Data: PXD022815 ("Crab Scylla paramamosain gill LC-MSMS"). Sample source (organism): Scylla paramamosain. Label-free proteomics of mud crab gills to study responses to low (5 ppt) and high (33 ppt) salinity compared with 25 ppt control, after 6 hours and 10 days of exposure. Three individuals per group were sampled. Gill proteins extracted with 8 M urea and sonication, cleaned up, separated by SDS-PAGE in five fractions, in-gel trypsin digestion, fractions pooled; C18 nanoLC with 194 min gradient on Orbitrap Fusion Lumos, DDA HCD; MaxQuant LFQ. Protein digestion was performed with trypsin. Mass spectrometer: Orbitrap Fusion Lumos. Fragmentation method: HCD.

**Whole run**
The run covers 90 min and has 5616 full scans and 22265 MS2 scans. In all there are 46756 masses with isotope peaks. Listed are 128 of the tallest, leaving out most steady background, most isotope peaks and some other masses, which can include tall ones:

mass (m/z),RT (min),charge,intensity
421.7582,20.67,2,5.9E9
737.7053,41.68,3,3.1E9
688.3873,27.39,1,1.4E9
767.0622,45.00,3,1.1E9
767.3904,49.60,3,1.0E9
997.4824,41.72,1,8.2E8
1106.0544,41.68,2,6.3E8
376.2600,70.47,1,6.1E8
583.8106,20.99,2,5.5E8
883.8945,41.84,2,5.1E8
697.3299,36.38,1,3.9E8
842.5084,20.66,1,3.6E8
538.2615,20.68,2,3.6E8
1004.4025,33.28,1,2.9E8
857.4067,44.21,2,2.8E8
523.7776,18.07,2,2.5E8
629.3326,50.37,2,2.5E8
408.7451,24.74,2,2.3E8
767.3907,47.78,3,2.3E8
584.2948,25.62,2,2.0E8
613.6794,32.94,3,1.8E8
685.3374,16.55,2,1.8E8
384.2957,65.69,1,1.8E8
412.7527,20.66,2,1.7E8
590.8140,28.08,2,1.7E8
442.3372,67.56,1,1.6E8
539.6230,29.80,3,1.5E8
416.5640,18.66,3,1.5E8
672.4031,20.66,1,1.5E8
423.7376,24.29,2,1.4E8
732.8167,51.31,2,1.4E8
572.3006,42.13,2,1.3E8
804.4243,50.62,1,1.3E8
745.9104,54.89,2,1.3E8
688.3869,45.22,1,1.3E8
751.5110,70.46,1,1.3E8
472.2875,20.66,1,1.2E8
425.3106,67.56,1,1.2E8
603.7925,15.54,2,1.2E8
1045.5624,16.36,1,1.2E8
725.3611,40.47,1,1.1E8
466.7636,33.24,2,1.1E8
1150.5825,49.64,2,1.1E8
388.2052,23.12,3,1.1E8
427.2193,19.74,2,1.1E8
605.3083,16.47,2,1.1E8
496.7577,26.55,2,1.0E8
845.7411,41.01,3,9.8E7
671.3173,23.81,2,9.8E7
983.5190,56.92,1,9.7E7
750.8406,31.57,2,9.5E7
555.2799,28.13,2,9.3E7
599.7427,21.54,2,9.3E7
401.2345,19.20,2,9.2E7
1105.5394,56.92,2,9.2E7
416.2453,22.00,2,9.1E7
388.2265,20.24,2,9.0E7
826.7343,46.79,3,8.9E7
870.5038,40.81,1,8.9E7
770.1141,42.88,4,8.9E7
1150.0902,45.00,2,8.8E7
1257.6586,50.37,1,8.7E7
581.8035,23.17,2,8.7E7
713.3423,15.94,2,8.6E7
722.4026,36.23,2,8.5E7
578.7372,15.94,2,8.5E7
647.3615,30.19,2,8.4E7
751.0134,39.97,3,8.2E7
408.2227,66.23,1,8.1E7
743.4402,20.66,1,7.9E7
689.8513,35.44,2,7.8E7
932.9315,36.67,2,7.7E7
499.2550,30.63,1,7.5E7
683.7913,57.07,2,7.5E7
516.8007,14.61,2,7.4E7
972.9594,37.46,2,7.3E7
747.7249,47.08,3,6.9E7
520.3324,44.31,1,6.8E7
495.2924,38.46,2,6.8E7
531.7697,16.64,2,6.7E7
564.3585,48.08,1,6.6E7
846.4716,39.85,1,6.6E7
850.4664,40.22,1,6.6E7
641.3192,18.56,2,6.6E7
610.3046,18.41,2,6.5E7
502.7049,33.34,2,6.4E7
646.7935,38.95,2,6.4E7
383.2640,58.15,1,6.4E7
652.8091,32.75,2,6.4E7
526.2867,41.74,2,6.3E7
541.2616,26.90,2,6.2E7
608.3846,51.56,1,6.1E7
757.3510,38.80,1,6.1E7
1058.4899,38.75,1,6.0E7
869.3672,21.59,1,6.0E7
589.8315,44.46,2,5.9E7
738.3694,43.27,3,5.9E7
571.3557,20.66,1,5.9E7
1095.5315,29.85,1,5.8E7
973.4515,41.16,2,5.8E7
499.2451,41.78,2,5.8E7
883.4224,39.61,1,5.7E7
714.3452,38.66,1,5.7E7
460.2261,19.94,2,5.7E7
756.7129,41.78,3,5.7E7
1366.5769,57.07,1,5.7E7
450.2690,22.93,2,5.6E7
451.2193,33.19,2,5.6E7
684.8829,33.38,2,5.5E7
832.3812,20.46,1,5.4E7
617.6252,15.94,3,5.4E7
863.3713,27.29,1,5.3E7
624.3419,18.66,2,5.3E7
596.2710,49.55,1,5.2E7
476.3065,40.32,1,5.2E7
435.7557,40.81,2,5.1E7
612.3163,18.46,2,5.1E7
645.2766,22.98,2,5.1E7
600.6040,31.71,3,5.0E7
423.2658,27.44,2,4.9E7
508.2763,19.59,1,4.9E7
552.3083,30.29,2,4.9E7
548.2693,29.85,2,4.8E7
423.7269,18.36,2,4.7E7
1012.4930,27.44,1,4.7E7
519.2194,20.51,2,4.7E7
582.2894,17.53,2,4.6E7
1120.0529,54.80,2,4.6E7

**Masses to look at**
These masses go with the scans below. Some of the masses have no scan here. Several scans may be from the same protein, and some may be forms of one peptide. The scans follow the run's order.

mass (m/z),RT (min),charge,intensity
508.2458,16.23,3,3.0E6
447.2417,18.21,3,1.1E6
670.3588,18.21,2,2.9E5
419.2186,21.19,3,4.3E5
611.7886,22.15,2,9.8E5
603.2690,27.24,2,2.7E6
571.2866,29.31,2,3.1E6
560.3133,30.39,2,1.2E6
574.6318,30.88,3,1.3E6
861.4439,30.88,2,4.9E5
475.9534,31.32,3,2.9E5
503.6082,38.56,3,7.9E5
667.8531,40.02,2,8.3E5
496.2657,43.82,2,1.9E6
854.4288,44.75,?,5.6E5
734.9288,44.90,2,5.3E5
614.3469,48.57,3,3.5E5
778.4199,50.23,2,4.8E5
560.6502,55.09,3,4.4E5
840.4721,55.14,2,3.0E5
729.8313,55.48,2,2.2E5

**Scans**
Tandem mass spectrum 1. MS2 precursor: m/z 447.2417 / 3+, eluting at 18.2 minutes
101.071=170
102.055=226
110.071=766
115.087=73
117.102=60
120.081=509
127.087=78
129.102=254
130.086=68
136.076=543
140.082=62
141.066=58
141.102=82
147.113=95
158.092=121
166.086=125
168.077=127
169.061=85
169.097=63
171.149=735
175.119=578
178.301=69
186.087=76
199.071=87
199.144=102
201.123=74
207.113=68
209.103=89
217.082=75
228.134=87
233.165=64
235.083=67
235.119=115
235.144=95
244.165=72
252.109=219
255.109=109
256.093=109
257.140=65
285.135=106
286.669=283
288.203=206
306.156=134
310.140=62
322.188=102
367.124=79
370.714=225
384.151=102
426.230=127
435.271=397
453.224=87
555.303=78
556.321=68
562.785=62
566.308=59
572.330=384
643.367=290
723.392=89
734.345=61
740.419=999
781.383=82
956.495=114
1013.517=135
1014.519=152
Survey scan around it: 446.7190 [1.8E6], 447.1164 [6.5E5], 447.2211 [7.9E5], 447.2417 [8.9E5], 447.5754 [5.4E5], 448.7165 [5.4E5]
Fragment assignments: y1 at 175.119; y2 at 288.203; y3 at 435.271; y4 at 572.330; y4^2 at 286.669; y5 at 643.367; y5^2 at 322.188; y6 at 740.419; y6^2 at 370.714; y8 at 956.495; y9 at 1013.517; b2 at 199.144; b9^2 at 453.224; y1-NH3 at 158.092; y4-NH3 at 555.303; y6-NH3 at 723.392; y7-H2O^2 at 426.230; a2 at 171.149; PA-CO internal at 141.102; PA internal at 169.097; QG internal at 186.087; SE-H2O internal at 199.071; AH internal at 209.103; SE internal at 217.082; VQ internal at 228.134; HF-CO internal at 257.140; HF internal at 285.135; PAH internal at 306.156; PAHFL internal at 566.308; immonium Q at 101.071; immonium E at 102.055; immonium H at 110.071; immonium F at 120.081; y9 iso1 at 1014.519
Matches:
1. VVQGSEPAHFLR (near certain)

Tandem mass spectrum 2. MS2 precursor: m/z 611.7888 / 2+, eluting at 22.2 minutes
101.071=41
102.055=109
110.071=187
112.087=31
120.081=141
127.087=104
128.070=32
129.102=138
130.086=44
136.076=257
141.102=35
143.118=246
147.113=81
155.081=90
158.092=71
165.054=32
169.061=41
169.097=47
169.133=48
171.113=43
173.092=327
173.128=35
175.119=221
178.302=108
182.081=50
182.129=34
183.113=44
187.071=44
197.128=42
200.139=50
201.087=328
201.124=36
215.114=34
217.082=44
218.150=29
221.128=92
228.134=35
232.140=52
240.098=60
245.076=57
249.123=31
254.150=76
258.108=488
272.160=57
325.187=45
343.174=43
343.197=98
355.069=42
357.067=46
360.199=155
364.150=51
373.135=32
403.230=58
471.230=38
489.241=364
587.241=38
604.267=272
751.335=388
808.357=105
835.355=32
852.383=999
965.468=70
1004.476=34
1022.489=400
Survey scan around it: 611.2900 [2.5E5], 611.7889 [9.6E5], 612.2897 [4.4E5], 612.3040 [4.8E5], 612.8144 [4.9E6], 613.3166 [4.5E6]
Fragment assignments: y1 at 175.119; y2 at 232.140; y3 at 360.199; y4 at 489.241; y5 at 604.267; y6 at 751.335; y7 at 852.383; y8 at 965.468; y9 at 1022.489; b2 at 201.087; b3 at 258.108; y1-NH3 at 158.092; y2-NH3 at 215.114; y3-NH3 at 343.174; y4-H2O at 471.230; y5-NH3 at 587.241; y7-NH3 at 835.355; y9-H2O at 1004.476; b3-H2O at 240.098; a2 at 173.092; GI-CO internal at 143.118; EG-H2O internal at 169.061; GI internal at 171.113; EG internal at 187.071; DE-CO internal at 217.082; TF-CO internal at 221.128; DE internal at 245.076; TF internal at 249.123; GIT-H2O internal at 254.150; GIT internal at 272.160; TFD internal at 364.150; DEQ internal at 373.135; immonium Q at 101.071; immonium E at 102.055; immonium R-NH3 at 112.087; immonium F at 120.081
Matches:
1. AEGITFDEQGR (near certain)

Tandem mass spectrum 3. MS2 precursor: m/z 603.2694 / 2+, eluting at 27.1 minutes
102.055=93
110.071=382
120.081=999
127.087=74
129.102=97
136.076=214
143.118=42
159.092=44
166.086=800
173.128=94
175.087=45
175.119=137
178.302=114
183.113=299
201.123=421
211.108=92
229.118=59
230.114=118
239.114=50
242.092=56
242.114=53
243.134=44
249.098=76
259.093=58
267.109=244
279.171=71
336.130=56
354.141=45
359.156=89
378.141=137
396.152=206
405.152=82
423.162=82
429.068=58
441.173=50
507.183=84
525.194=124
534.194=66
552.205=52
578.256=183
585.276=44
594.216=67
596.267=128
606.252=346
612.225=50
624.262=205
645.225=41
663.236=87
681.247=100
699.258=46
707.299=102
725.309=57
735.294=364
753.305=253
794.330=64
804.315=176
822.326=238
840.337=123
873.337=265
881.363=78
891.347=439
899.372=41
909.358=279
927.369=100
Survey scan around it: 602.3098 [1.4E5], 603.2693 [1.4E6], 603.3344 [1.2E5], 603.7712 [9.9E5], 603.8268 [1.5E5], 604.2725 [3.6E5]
Fragment assignments: y1 at 166.086; y2 at 279.171; b2 at 229.118; b5 at 624.262; b6 at 753.305; b7 at 840.337; b8 at 927.369; b2-H2O at 211.108; b5-H2O at 606.252; b6-H2O at 735.294; b7-H2O at 822.326; b8-H2O at 909.358; a1 at 102.055; a2 at 201.123; a5 at 596.267; a6 at 725.309; a8 at 899.372; EH-CO internal at 239.114; EH-H2O internal at 249.098; EE internal at 259.093; EH internal at 267.109; HES-H2O internal at 336.130; HES internal at 354.141; EEH-H2O internal at 378.141; EEH internal at 396.152; HESS internal at 441.173; EEHE internal at 525.194; immonium H at 110.071; immonium F at 120.081
Matches:
1. EVEEHESSLF (near certain)

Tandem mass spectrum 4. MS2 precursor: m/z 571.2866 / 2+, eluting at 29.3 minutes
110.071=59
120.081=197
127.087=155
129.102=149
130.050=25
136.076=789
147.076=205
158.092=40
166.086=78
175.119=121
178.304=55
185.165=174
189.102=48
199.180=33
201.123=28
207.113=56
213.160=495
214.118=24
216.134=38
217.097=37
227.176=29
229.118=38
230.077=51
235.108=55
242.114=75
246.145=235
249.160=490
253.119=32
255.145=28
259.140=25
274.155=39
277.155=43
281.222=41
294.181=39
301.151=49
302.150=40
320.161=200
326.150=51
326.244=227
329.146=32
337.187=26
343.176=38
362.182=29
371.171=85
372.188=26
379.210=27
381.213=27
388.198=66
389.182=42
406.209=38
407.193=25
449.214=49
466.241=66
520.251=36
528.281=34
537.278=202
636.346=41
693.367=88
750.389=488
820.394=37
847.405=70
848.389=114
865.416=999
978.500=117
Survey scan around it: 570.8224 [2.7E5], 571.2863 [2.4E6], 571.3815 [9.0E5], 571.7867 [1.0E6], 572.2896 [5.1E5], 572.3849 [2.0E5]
Fragment assignments: y1 at 175.119; y3 at 379.210; y4 at 466.241; y5 at 537.278; y6 at 636.346; y7 at 693.367; y8 at 750.389; y9 at 865.416; y10 at 978.500; b2 at 277.155; y1-NH3 at 158.092; y3-NH3 at 362.182; y4-NH3 at 449.214; y5-NH3 at 520.251; y9-H2O at 847.405; y9-NH3 at 848.389; a2 at 249.160; LN(deam)-CO internal at 201.123; GGV internal at 214.118; LN(deam) internal at 229.118; N(deam)GG internal at 230.077; N(deam)GGV internal at 329.146; immonium F at 120.081; immonium Y at 136.076
Matches:
1. YLN(deam)GGVASGFR (near certain)

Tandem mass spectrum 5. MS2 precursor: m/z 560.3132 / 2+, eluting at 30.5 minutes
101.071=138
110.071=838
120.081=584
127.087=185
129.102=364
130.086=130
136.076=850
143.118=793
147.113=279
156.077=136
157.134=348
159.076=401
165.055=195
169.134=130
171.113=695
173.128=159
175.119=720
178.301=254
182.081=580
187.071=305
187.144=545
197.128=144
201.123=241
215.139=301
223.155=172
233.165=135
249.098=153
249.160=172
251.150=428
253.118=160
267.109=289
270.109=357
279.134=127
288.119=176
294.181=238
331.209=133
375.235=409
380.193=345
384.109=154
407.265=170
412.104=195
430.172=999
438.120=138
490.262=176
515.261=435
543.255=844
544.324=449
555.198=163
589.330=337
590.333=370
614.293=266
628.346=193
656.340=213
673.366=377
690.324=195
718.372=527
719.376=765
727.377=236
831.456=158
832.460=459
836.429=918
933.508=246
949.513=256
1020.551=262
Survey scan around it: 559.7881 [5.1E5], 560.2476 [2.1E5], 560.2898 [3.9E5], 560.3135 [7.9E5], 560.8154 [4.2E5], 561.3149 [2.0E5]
Fragment assignments: y1 at 147.113; y2 at 294.181; y3 at 407.265; y4 at 544.324; y5 at 673.366; y6 at 836.429; y7 at 949.513; y8 at 1020.551; b2 at 171.113; y1-H2O at 129.102; y1-NH3 at 130.086; y5-NH3 at 656.340; a2 at 143.118; EHL internal at 380.193; YEH internal at 430.172; IYEH internal at 543.255; immonium H at 110.071; immonium F at 120.081; immonium Y at 136.076
Matches:
1. VAIYEHLFK (near certain)

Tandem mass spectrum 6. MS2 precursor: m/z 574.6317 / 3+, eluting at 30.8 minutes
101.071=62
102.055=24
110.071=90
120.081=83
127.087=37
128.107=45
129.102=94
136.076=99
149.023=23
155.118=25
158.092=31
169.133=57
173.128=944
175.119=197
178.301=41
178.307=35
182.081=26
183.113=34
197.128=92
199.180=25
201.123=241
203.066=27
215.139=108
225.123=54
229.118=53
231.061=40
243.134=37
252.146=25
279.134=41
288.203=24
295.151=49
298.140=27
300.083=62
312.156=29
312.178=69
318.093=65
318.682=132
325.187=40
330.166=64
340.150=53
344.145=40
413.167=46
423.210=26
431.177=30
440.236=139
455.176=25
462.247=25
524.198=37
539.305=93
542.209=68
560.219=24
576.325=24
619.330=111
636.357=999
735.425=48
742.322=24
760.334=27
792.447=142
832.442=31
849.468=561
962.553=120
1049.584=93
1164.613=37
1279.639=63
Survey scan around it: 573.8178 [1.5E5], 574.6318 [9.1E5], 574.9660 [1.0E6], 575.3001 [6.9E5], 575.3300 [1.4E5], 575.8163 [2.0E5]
Fragment assignments: y1 at 175.119; y2 at 312.178; y3 at 440.236; y4 at 539.305; y5 at 636.357; y5^2 at 318.682; y6 at 735.425; y7 at 792.447; y8 at 849.468; y9 at 962.553; y10 at 1049.584; y11 at 1164.613; y12 at 1279.639; b2 at 201.123; b3 at 330.166; b7 at 760.334; y1-NH3 at 158.092; y2-NH3 at 295.151; y3-NH3 at 423.210; y5-NH3 at 619.330; y8-NH3 at 832.442; b2-H2O at 183.113; b3-H2O at 312.156; b7-H2O at 742.322; a2 at 173.128; VP-CO internal at 169.133; VP internal at 197.128; DS internal at 203.066; EL-CO internal at 215.139; EL-H2O internal at 225.123; VE internal at 229.118; DD internal at 231.061; EL internal at 243.134; DDS-H2O internal at 300.083; DDS internal at 318.093; PVQ internal at 325.187; LDD internal at 344.145; LDDS internal at 431.177; PVQH internal at 462.247; immonium Q at 101.071; immonium E at 102.055; immonium H at 110.071
Matches:
1. TVELDDSLGGVPVQHR (near certain)

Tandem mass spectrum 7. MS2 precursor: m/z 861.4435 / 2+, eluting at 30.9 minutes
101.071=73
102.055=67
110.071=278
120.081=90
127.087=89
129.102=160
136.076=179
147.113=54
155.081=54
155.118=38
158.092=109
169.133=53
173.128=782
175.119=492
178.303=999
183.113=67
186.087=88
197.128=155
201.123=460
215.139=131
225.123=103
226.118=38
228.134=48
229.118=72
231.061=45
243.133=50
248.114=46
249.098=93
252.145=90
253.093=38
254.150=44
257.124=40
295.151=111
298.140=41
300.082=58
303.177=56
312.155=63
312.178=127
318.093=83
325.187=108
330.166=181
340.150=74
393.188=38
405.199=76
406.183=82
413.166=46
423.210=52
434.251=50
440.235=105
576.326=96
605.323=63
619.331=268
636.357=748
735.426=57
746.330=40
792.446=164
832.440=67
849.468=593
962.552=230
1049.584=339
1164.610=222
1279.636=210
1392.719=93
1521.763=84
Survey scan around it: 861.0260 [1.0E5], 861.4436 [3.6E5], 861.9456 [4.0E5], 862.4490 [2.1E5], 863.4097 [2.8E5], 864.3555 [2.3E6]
Same neutral mass as scan 6, at another charge and at about the same time. Shared peaks include scan 6's y5, y6, y7, y8, y9, y10, y11 and y12.
Fragment assignments: y1 at 175.119; y2 at 312.178; y3 at 440.235; y5 at 636.357; y6 at 735.426; y7 at 792.446; y8 at 849.468; y9 at 962.552; y10 at 1049.584; y11 at 1164.610; y12 at 1279.636; y13 at 1392.719; y14 at 1521.763; b2 at 201.123; b3 at 330.166; y1-NH3 at 158.092; y2-NH3 at 295.151; y3-NH3 at 423.210; y5-NH3 at 619.331; y8-NH3 at 832.440; b2-H2O at 183.113; b3-H2O at 312.155; a2 at 173.128; VP-CO internal at 169.133; VP internal at 197.128; EL-CO internal at 215.139; EL-H2O internal at 225.123; VQ internal at 228.134; VE internal at 229.118; DD internal at 231.061; EL internal at 243.133; GVP internal at 254.150; DDS-H2O internal at 300.082; DDS internal at 318.093; PVQ internal at 325.187; immonium Q at 101.071; immonium E at 102.055; immonium H at 110.071
Matches:
1. TVELDDSLGGVPVQHR (near certain)

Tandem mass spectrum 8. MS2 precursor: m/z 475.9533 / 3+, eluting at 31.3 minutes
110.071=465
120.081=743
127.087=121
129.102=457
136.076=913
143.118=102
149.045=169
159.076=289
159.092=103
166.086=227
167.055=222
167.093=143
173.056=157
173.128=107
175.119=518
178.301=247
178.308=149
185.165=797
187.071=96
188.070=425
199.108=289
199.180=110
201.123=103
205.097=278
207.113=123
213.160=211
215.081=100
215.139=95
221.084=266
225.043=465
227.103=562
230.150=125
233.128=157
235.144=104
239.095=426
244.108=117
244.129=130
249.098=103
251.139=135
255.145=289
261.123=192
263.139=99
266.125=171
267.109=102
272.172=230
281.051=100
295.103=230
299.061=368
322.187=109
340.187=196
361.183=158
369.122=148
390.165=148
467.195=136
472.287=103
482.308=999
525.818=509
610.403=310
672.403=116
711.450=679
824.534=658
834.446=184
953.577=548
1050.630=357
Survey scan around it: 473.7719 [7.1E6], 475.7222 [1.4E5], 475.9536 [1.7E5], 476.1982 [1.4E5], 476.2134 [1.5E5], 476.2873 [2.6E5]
Fragment assignments: y1 at 175.119; y2 at 272.172; y4 at 482.308; y5 at 610.403; y6 at 711.450; y7 at 824.534; y8 at 953.577; y9 at 1050.630; y9^2 at 525.818; b2 at 213.160; y2-NH3 at 255.145; a2 at 185.165; PE-CO internal at 199.108; LT internal at 215.139; PE internal at 227.103; TK internal at 230.150; YP-CO internal at 233.128; VY-CO internal at 235.144; YP internal at 261.123; VY internal at 263.139; PEL internal at 340.187; YPE internal at 390.165; immonium Y at 136.076
Matches:
1. LVYPELTKPIPR (near certain)

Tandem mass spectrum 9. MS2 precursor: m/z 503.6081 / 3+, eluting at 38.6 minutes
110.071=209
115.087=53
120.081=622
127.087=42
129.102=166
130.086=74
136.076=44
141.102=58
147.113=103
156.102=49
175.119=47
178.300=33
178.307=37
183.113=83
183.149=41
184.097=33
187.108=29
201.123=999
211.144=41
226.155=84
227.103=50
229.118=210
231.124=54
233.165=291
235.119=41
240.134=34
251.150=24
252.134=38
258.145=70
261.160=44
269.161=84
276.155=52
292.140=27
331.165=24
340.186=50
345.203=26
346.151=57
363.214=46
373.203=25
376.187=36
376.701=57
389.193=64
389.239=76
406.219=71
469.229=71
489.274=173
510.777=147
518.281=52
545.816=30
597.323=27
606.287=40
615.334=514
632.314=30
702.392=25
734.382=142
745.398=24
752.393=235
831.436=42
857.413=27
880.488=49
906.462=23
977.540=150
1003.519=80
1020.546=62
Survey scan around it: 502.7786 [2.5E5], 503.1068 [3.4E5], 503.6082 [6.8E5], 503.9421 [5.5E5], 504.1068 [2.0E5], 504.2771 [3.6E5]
Fragment assignments: y1 at 147.113; y2 at 276.155; y3 at 389.239; y4 at 518.281; y5 at 615.334; y6 at 752.393; y6^2 at 376.701; y8 at 1020.546; y8^2 at 510.777; b2 at 229.118; b3 at 376.187; b4 at 489.274; y1-H2O at 129.102; y1-NH3 at 130.086; y2-H2O at 258.145; y5-H2O at 597.323; y6-H2O at 734.382; y7-NH3 at 906.462; y8-NH3 at 1003.519; a2 at 201.123; LP-CO internal at 183.149; LP internal at 211.144; PE internal at 227.103; LF-CO internal at 233.165; HP internal at 235.119; LF internal at 261.160; PK(carb) internal at 269.161; PEL internal at 340.186; PK(carb)H internal at 406.219; PELE internal at 469.229; PK(carb)HPE internal at 632.314; PK(carb)HPEL internal at 745.398; immonium H at 110.071; immonium F at 120.081
Matches:
1. DLFLPK(carb)HPELEK (likely)

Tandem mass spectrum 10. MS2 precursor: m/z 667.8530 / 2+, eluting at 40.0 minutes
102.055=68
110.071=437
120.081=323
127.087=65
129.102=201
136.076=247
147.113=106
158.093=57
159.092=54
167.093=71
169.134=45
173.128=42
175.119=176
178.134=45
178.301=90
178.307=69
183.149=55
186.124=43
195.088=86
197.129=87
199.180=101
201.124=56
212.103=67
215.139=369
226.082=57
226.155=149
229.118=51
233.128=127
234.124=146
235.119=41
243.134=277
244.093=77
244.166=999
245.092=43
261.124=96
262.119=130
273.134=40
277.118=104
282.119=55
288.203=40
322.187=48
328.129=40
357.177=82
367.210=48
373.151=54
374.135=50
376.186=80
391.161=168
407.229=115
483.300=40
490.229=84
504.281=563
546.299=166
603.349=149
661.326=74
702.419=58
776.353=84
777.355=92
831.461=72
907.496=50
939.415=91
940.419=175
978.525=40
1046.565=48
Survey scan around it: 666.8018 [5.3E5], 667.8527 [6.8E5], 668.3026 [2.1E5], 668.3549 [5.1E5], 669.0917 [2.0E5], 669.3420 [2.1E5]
Fragment assignments: y1 at 147.113; y2 at 244.166; y3 at 407.229; y4 at 504.281; y5 at 603.349; y6 at 702.419; y7 at 831.461; y8 at 978.525; b2 at 243.134; b3 at 357.177; y1-H2O at 129.102; y2-H2O at 226.155; a2 at 215.139; VP-CO internal at 169.134; VP internal at 197.129; EV-CO internal at 201.124; EN-H2O internal at 226.082; EV internal at 229.118; PY-CO internal at 233.128; NF-CO internal at 234.124; EN internal at 244.093; PY internal at 261.124; NF internal at 262.119; FE internal at 277.118; ENF-H2O internal at 373.151; FEV internal at 376.186; ENF internal at 391.161; NFEV internal at 490.229; immonium E at 102.055; immonium F at 120.081; immonium Y at 136.076
Matches:
1. IENFEVVPYPK (near certain)

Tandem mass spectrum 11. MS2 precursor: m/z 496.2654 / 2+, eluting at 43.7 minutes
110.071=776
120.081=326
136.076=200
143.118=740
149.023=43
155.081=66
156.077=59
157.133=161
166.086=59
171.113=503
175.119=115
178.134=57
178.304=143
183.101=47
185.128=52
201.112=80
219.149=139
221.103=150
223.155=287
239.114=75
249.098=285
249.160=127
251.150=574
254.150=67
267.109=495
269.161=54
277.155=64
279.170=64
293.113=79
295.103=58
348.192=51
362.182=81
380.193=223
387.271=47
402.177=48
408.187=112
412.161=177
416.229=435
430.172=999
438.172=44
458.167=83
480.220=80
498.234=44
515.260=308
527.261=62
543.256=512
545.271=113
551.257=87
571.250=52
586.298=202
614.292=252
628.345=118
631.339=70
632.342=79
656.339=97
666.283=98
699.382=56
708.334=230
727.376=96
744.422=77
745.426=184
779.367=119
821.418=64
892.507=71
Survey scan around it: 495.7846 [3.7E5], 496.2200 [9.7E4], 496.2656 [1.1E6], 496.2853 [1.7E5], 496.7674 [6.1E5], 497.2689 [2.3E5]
Against scan 5, this peptide measures about 128.10 Da lighter. The peaks in common include that scan's b2. Moved by the same mass: that scan's y2 to 166.086 (y1 here), y3 to 279.170 (y2 here), y4 to 416.229 (y3 here), y5 to 545.271 (y4 here), y6 to 708.334 (y5 here).
Fragment assignments: y1 at 166.086; y2 at 279.170; y3 at 416.229; y4 at 545.271; y5 at 708.334; y6 at 821.418; b2 at 171.113; y4-H2O at 527.261; a2 at 143.118; AIY internal at 348.192; EHL-H2O internal at 362.182; EHL internal at 380.193; YEH-H2O internal at 412.161; YEH internal at 430.172; IYEH internal at 543.256; immonium H at 110.071; immonium F at 120.081; immonium Y at 136.076
Matches:
1. VAIYEHLF (near certain)

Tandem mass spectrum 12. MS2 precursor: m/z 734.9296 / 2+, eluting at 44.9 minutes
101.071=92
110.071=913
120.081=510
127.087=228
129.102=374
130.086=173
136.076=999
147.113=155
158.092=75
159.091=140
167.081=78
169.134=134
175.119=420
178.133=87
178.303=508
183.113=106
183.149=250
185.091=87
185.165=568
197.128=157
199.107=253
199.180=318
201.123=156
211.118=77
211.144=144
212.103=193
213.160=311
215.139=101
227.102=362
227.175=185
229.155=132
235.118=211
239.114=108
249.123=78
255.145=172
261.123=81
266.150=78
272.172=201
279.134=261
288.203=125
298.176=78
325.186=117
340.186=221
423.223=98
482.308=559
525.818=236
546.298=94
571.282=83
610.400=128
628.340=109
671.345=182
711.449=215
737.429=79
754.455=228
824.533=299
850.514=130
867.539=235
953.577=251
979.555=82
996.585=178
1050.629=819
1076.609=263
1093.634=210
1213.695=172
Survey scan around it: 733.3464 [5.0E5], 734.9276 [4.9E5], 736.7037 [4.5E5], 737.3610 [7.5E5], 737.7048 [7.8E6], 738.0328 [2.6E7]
Fragment assignments: none
Matches: no peptide assigned

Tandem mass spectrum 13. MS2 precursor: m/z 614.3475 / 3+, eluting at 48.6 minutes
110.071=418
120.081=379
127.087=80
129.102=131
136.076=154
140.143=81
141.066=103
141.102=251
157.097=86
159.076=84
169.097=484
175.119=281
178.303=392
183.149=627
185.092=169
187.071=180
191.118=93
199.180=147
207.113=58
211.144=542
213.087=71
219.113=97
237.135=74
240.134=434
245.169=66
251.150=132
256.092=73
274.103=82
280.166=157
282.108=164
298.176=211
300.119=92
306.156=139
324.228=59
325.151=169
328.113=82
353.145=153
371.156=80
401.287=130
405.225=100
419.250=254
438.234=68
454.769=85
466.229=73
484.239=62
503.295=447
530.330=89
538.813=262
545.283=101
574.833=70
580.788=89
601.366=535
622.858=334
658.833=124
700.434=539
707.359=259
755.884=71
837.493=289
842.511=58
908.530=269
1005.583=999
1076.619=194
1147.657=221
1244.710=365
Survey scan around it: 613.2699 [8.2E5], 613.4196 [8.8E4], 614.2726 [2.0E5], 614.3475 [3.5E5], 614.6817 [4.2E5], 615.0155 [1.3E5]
Fragment assignments: y1 at 175.119; y3 at 401.287; y4 at 530.330; y5 at 601.366; y6 at 700.434; y7 at 837.493; y7^2 at 419.250; y8 at 908.530; y8^2 at 454.769; y9 at 1005.583; y9^2 at 503.295; y10 at 1076.619; y10^2 at 538.813; y11 at 1147.657; y12 at 1244.710; y12^2 at 622.858; b2 at 187.071; b3 at 274.103; b4 at 371.156; b5 at 484.239; b3-H2O at 256.092; b4-H2O at 353.145; b5-H2O at 466.229; a2 at 159.076; PA-CO internal at 141.102; SP-CO internal at 157.097; PA internal at 169.097; PI-CO internal at 183.149; SP internal at 185.092; PI internal at 211.144; HV internal at 237.135; PAA internal at 240.134; SPI-H2O internal at 280.166; DSP-H2O internal at 282.108; SPI internal at 298.176; DSP internal at 300.119; PAH internal at 306.156; PII internal at 324.228; PAHV internal at 405.225; PAAPAH internal at 545.283; immonium H at 110.071
Matches:
1. ADSPIIPAAPAHVAELLR (near certain)

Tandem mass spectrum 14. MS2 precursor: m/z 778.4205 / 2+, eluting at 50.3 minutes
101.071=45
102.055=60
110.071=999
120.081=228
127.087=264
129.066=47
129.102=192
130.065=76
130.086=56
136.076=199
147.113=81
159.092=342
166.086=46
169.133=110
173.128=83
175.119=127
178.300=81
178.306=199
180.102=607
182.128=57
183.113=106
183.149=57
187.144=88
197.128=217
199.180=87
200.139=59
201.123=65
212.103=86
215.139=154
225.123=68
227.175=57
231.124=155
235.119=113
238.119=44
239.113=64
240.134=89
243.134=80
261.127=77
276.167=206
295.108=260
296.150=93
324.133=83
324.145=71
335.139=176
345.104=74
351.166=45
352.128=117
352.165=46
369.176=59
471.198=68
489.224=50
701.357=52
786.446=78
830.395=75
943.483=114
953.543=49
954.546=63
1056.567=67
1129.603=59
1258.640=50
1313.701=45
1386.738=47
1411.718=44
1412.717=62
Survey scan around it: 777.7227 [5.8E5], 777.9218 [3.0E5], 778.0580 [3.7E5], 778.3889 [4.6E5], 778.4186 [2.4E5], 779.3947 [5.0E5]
Fragment assignments: y1 at 175.119; y2 at 276.167; y6 at 701.357; y7 at 830.395; y8 at 943.483; y9 at 1056.567; y12 at 1313.701; b2 at 243.134; b9 at 954.546; b2-H2O at 225.123; b4-H2O at 369.176; a1 at 102.055; a2 at 215.139
Matches:
1. EIGSLILEVNPDTR (near certain)

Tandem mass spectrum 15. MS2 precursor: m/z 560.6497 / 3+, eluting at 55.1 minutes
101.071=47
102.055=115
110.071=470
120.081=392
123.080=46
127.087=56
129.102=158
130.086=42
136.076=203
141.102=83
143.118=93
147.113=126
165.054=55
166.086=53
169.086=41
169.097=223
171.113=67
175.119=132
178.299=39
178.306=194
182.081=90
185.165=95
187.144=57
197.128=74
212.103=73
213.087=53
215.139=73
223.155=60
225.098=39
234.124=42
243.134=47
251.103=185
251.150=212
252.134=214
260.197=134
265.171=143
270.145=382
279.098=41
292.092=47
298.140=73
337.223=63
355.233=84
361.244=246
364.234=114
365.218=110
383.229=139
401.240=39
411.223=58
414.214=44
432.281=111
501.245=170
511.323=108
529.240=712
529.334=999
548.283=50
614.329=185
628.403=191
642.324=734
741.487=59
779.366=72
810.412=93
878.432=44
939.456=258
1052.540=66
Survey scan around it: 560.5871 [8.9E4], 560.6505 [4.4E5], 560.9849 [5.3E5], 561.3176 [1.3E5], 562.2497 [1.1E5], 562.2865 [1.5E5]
Fragment assignments: y1 at 147.113; y2 at 260.197; y3 at 361.244; y4 at 432.281; y5 at 529.334; y5^2 at 265.171; y6 at 628.403; y7 at 741.487; b2 at 279.098; b4 at 529.240; b5 at 642.324; b7 at 810.412; b8 at 939.456; b9 at 1052.540; y1-H2O at 129.102; y1-NH3 at 130.086; y5-H2O at 511.323; a2 at 251.103; a4 at 501.245; a5 at 614.329; PA-CO internal at 141.102; PA internal at 169.097; TL-CO internal at 187.144; VP internal at 197.128; TL internal at 215.139; LH-CO internal at 223.155; EI internal at 243.134; LH internal at 251.150; PAT-H2O internal at 252.134; PAT internal at 270.145; PAE internal at 298.140; LHL internal at 364.234; PATL internal at 383.229; LPAE internal at 411.223; YLH internal at 414.214; immonium E at 102.055; immonium H at 110.071; immonium Y at 136.076
Matches:
1. DYLHLPAEIVPATLK (near certain)

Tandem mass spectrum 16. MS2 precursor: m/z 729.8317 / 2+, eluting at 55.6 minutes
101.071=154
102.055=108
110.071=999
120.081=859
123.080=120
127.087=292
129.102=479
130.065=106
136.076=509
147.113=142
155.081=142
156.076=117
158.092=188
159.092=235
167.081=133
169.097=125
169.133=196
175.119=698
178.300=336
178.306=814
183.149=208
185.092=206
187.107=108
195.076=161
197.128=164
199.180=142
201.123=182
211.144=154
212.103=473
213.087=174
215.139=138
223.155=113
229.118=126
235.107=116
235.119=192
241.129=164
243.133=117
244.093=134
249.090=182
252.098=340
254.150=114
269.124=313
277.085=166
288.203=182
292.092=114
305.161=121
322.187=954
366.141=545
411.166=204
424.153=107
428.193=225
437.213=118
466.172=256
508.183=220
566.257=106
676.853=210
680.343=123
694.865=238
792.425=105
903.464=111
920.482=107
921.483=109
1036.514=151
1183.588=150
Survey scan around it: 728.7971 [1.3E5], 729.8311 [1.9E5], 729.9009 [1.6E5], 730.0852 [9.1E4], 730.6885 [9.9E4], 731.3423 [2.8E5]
Fragment assignments: y1 at 175.119; y2 at 322.187; y3 at 437.213; y4 at 566.257; y6 at 792.425; y7 at 920.482; b2 at 277.085; b3 at 424.153; y1-NH3 at 158.092; y2-NH3 at 305.161; y7-NH3 at 903.464; b2-CH4SO at 213.087; a2 at 249.090; immonium Q at 101.071; immonium E at 102.055; immonium F at 120.081; y7 iso1 at 921.483
Matches:
1. M(ox)EFDQLIEDFR (near certain)

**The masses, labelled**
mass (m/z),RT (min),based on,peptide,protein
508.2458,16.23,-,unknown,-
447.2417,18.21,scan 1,VVQGSEPAHFLR,Gelsolin-like domain-containing protein (A0AAW0SQM4)
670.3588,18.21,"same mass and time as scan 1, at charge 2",VVQGSEPAHFLR,Gelsolin-like domain-containing protein (A0AAW0SQM4)
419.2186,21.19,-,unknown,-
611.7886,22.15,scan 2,AEGITFDEQGR,Uncharacterized protein (A0AAW0SQF7)
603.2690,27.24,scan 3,EVEEHESSLF,Gelsolin-like domain-containing protein (A0AAW0SQM4)
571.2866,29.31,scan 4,YLN(deam)GGVASGFR,Gelsolin-like domain-containing protein (A0AAW0SQM4)
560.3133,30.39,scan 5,VAIYEHLFK,Plectin/eS10 N-terminal domain-containing protein (A0AAW0SY20)
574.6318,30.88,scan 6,TVELDDSLGGVPVQHR,Gelsolin-like domain-containing protein (A0AAW0SQM4)
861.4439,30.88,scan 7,TVELDDSLGGVPVQHR,Gelsolin-like domain-containing protein (A0AAW0SQM4)
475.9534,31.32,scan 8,LVYPELTKPIPR,18 kDa Sin3-associated polypeptide (A0AAW0TLW4)
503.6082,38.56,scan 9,DLFLPK(carb)HPELEK (uncertain),"Plectin/eS10 N-terminal domain-containing protein (A0AAW0SY20), if the peptide is right"
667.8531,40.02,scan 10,IENFEVVPYPK,Gelsolin-like domain-containing protein (A0AAW0SQM4)
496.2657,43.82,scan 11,VAIYEHLF,Plectin/eS10 N-terminal domain-containing protein (A0AAW0SY20)
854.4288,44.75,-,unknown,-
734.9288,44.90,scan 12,unknown,-
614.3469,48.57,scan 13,ADSPIIPAAPAHVAELLR,Uncharacterized protein (A0AAW0SQF7)
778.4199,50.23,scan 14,EIGSLILEVNPDTR,18 kDa Sin3-associated polypeptide (A0AAW0TLW4)
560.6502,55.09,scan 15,DYLHLPAEIVPATLK,Plectin/eS10 N-terminal domain-containing protein (A0AAW0SY20)
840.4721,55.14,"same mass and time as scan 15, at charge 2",DYLHLPAEIVPATLK,Plectin/eS10 N-terminal domain-containing protein (A0AAW0SY20)
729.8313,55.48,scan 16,M(ox)EFDQLIEDFR,Na+/K+/2Cl-cotransporter (A0AAW0TSZ5)

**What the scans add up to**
- Scans 1, 3, 4, 6, 7 and 10: 5 peptides of Gelsolin-like domain-containing protein (O3P69_013724, A0AAW0SQM4). These scans cover residues 19-29, 77-102, 112-122 and 489-500 of its 790 residues.
- Scans 2 and 13: 2 peptides of Uncharacterized protein (O3P69_013761, A0AAW0SQF7). These scans cover residues 170-187 and 194-204 of its 206 residues.
- Scans 5, 11 and 15: 3 peptides of Plectin/eS10 N-terminal domain-containing protein (O3P69_016606, A0AAW0SY20). These scans cover residues 9-17 and 79-93 of its 155 residues. Scan 9 may belong here too.
- Scans 8 and 14: 2 peptides of 18 kDa Sin3-associated polypeptide (O3P69_020473, A0AAW0TLW4). These scans cover residues 67-80 and 90-101 of its 152 residues.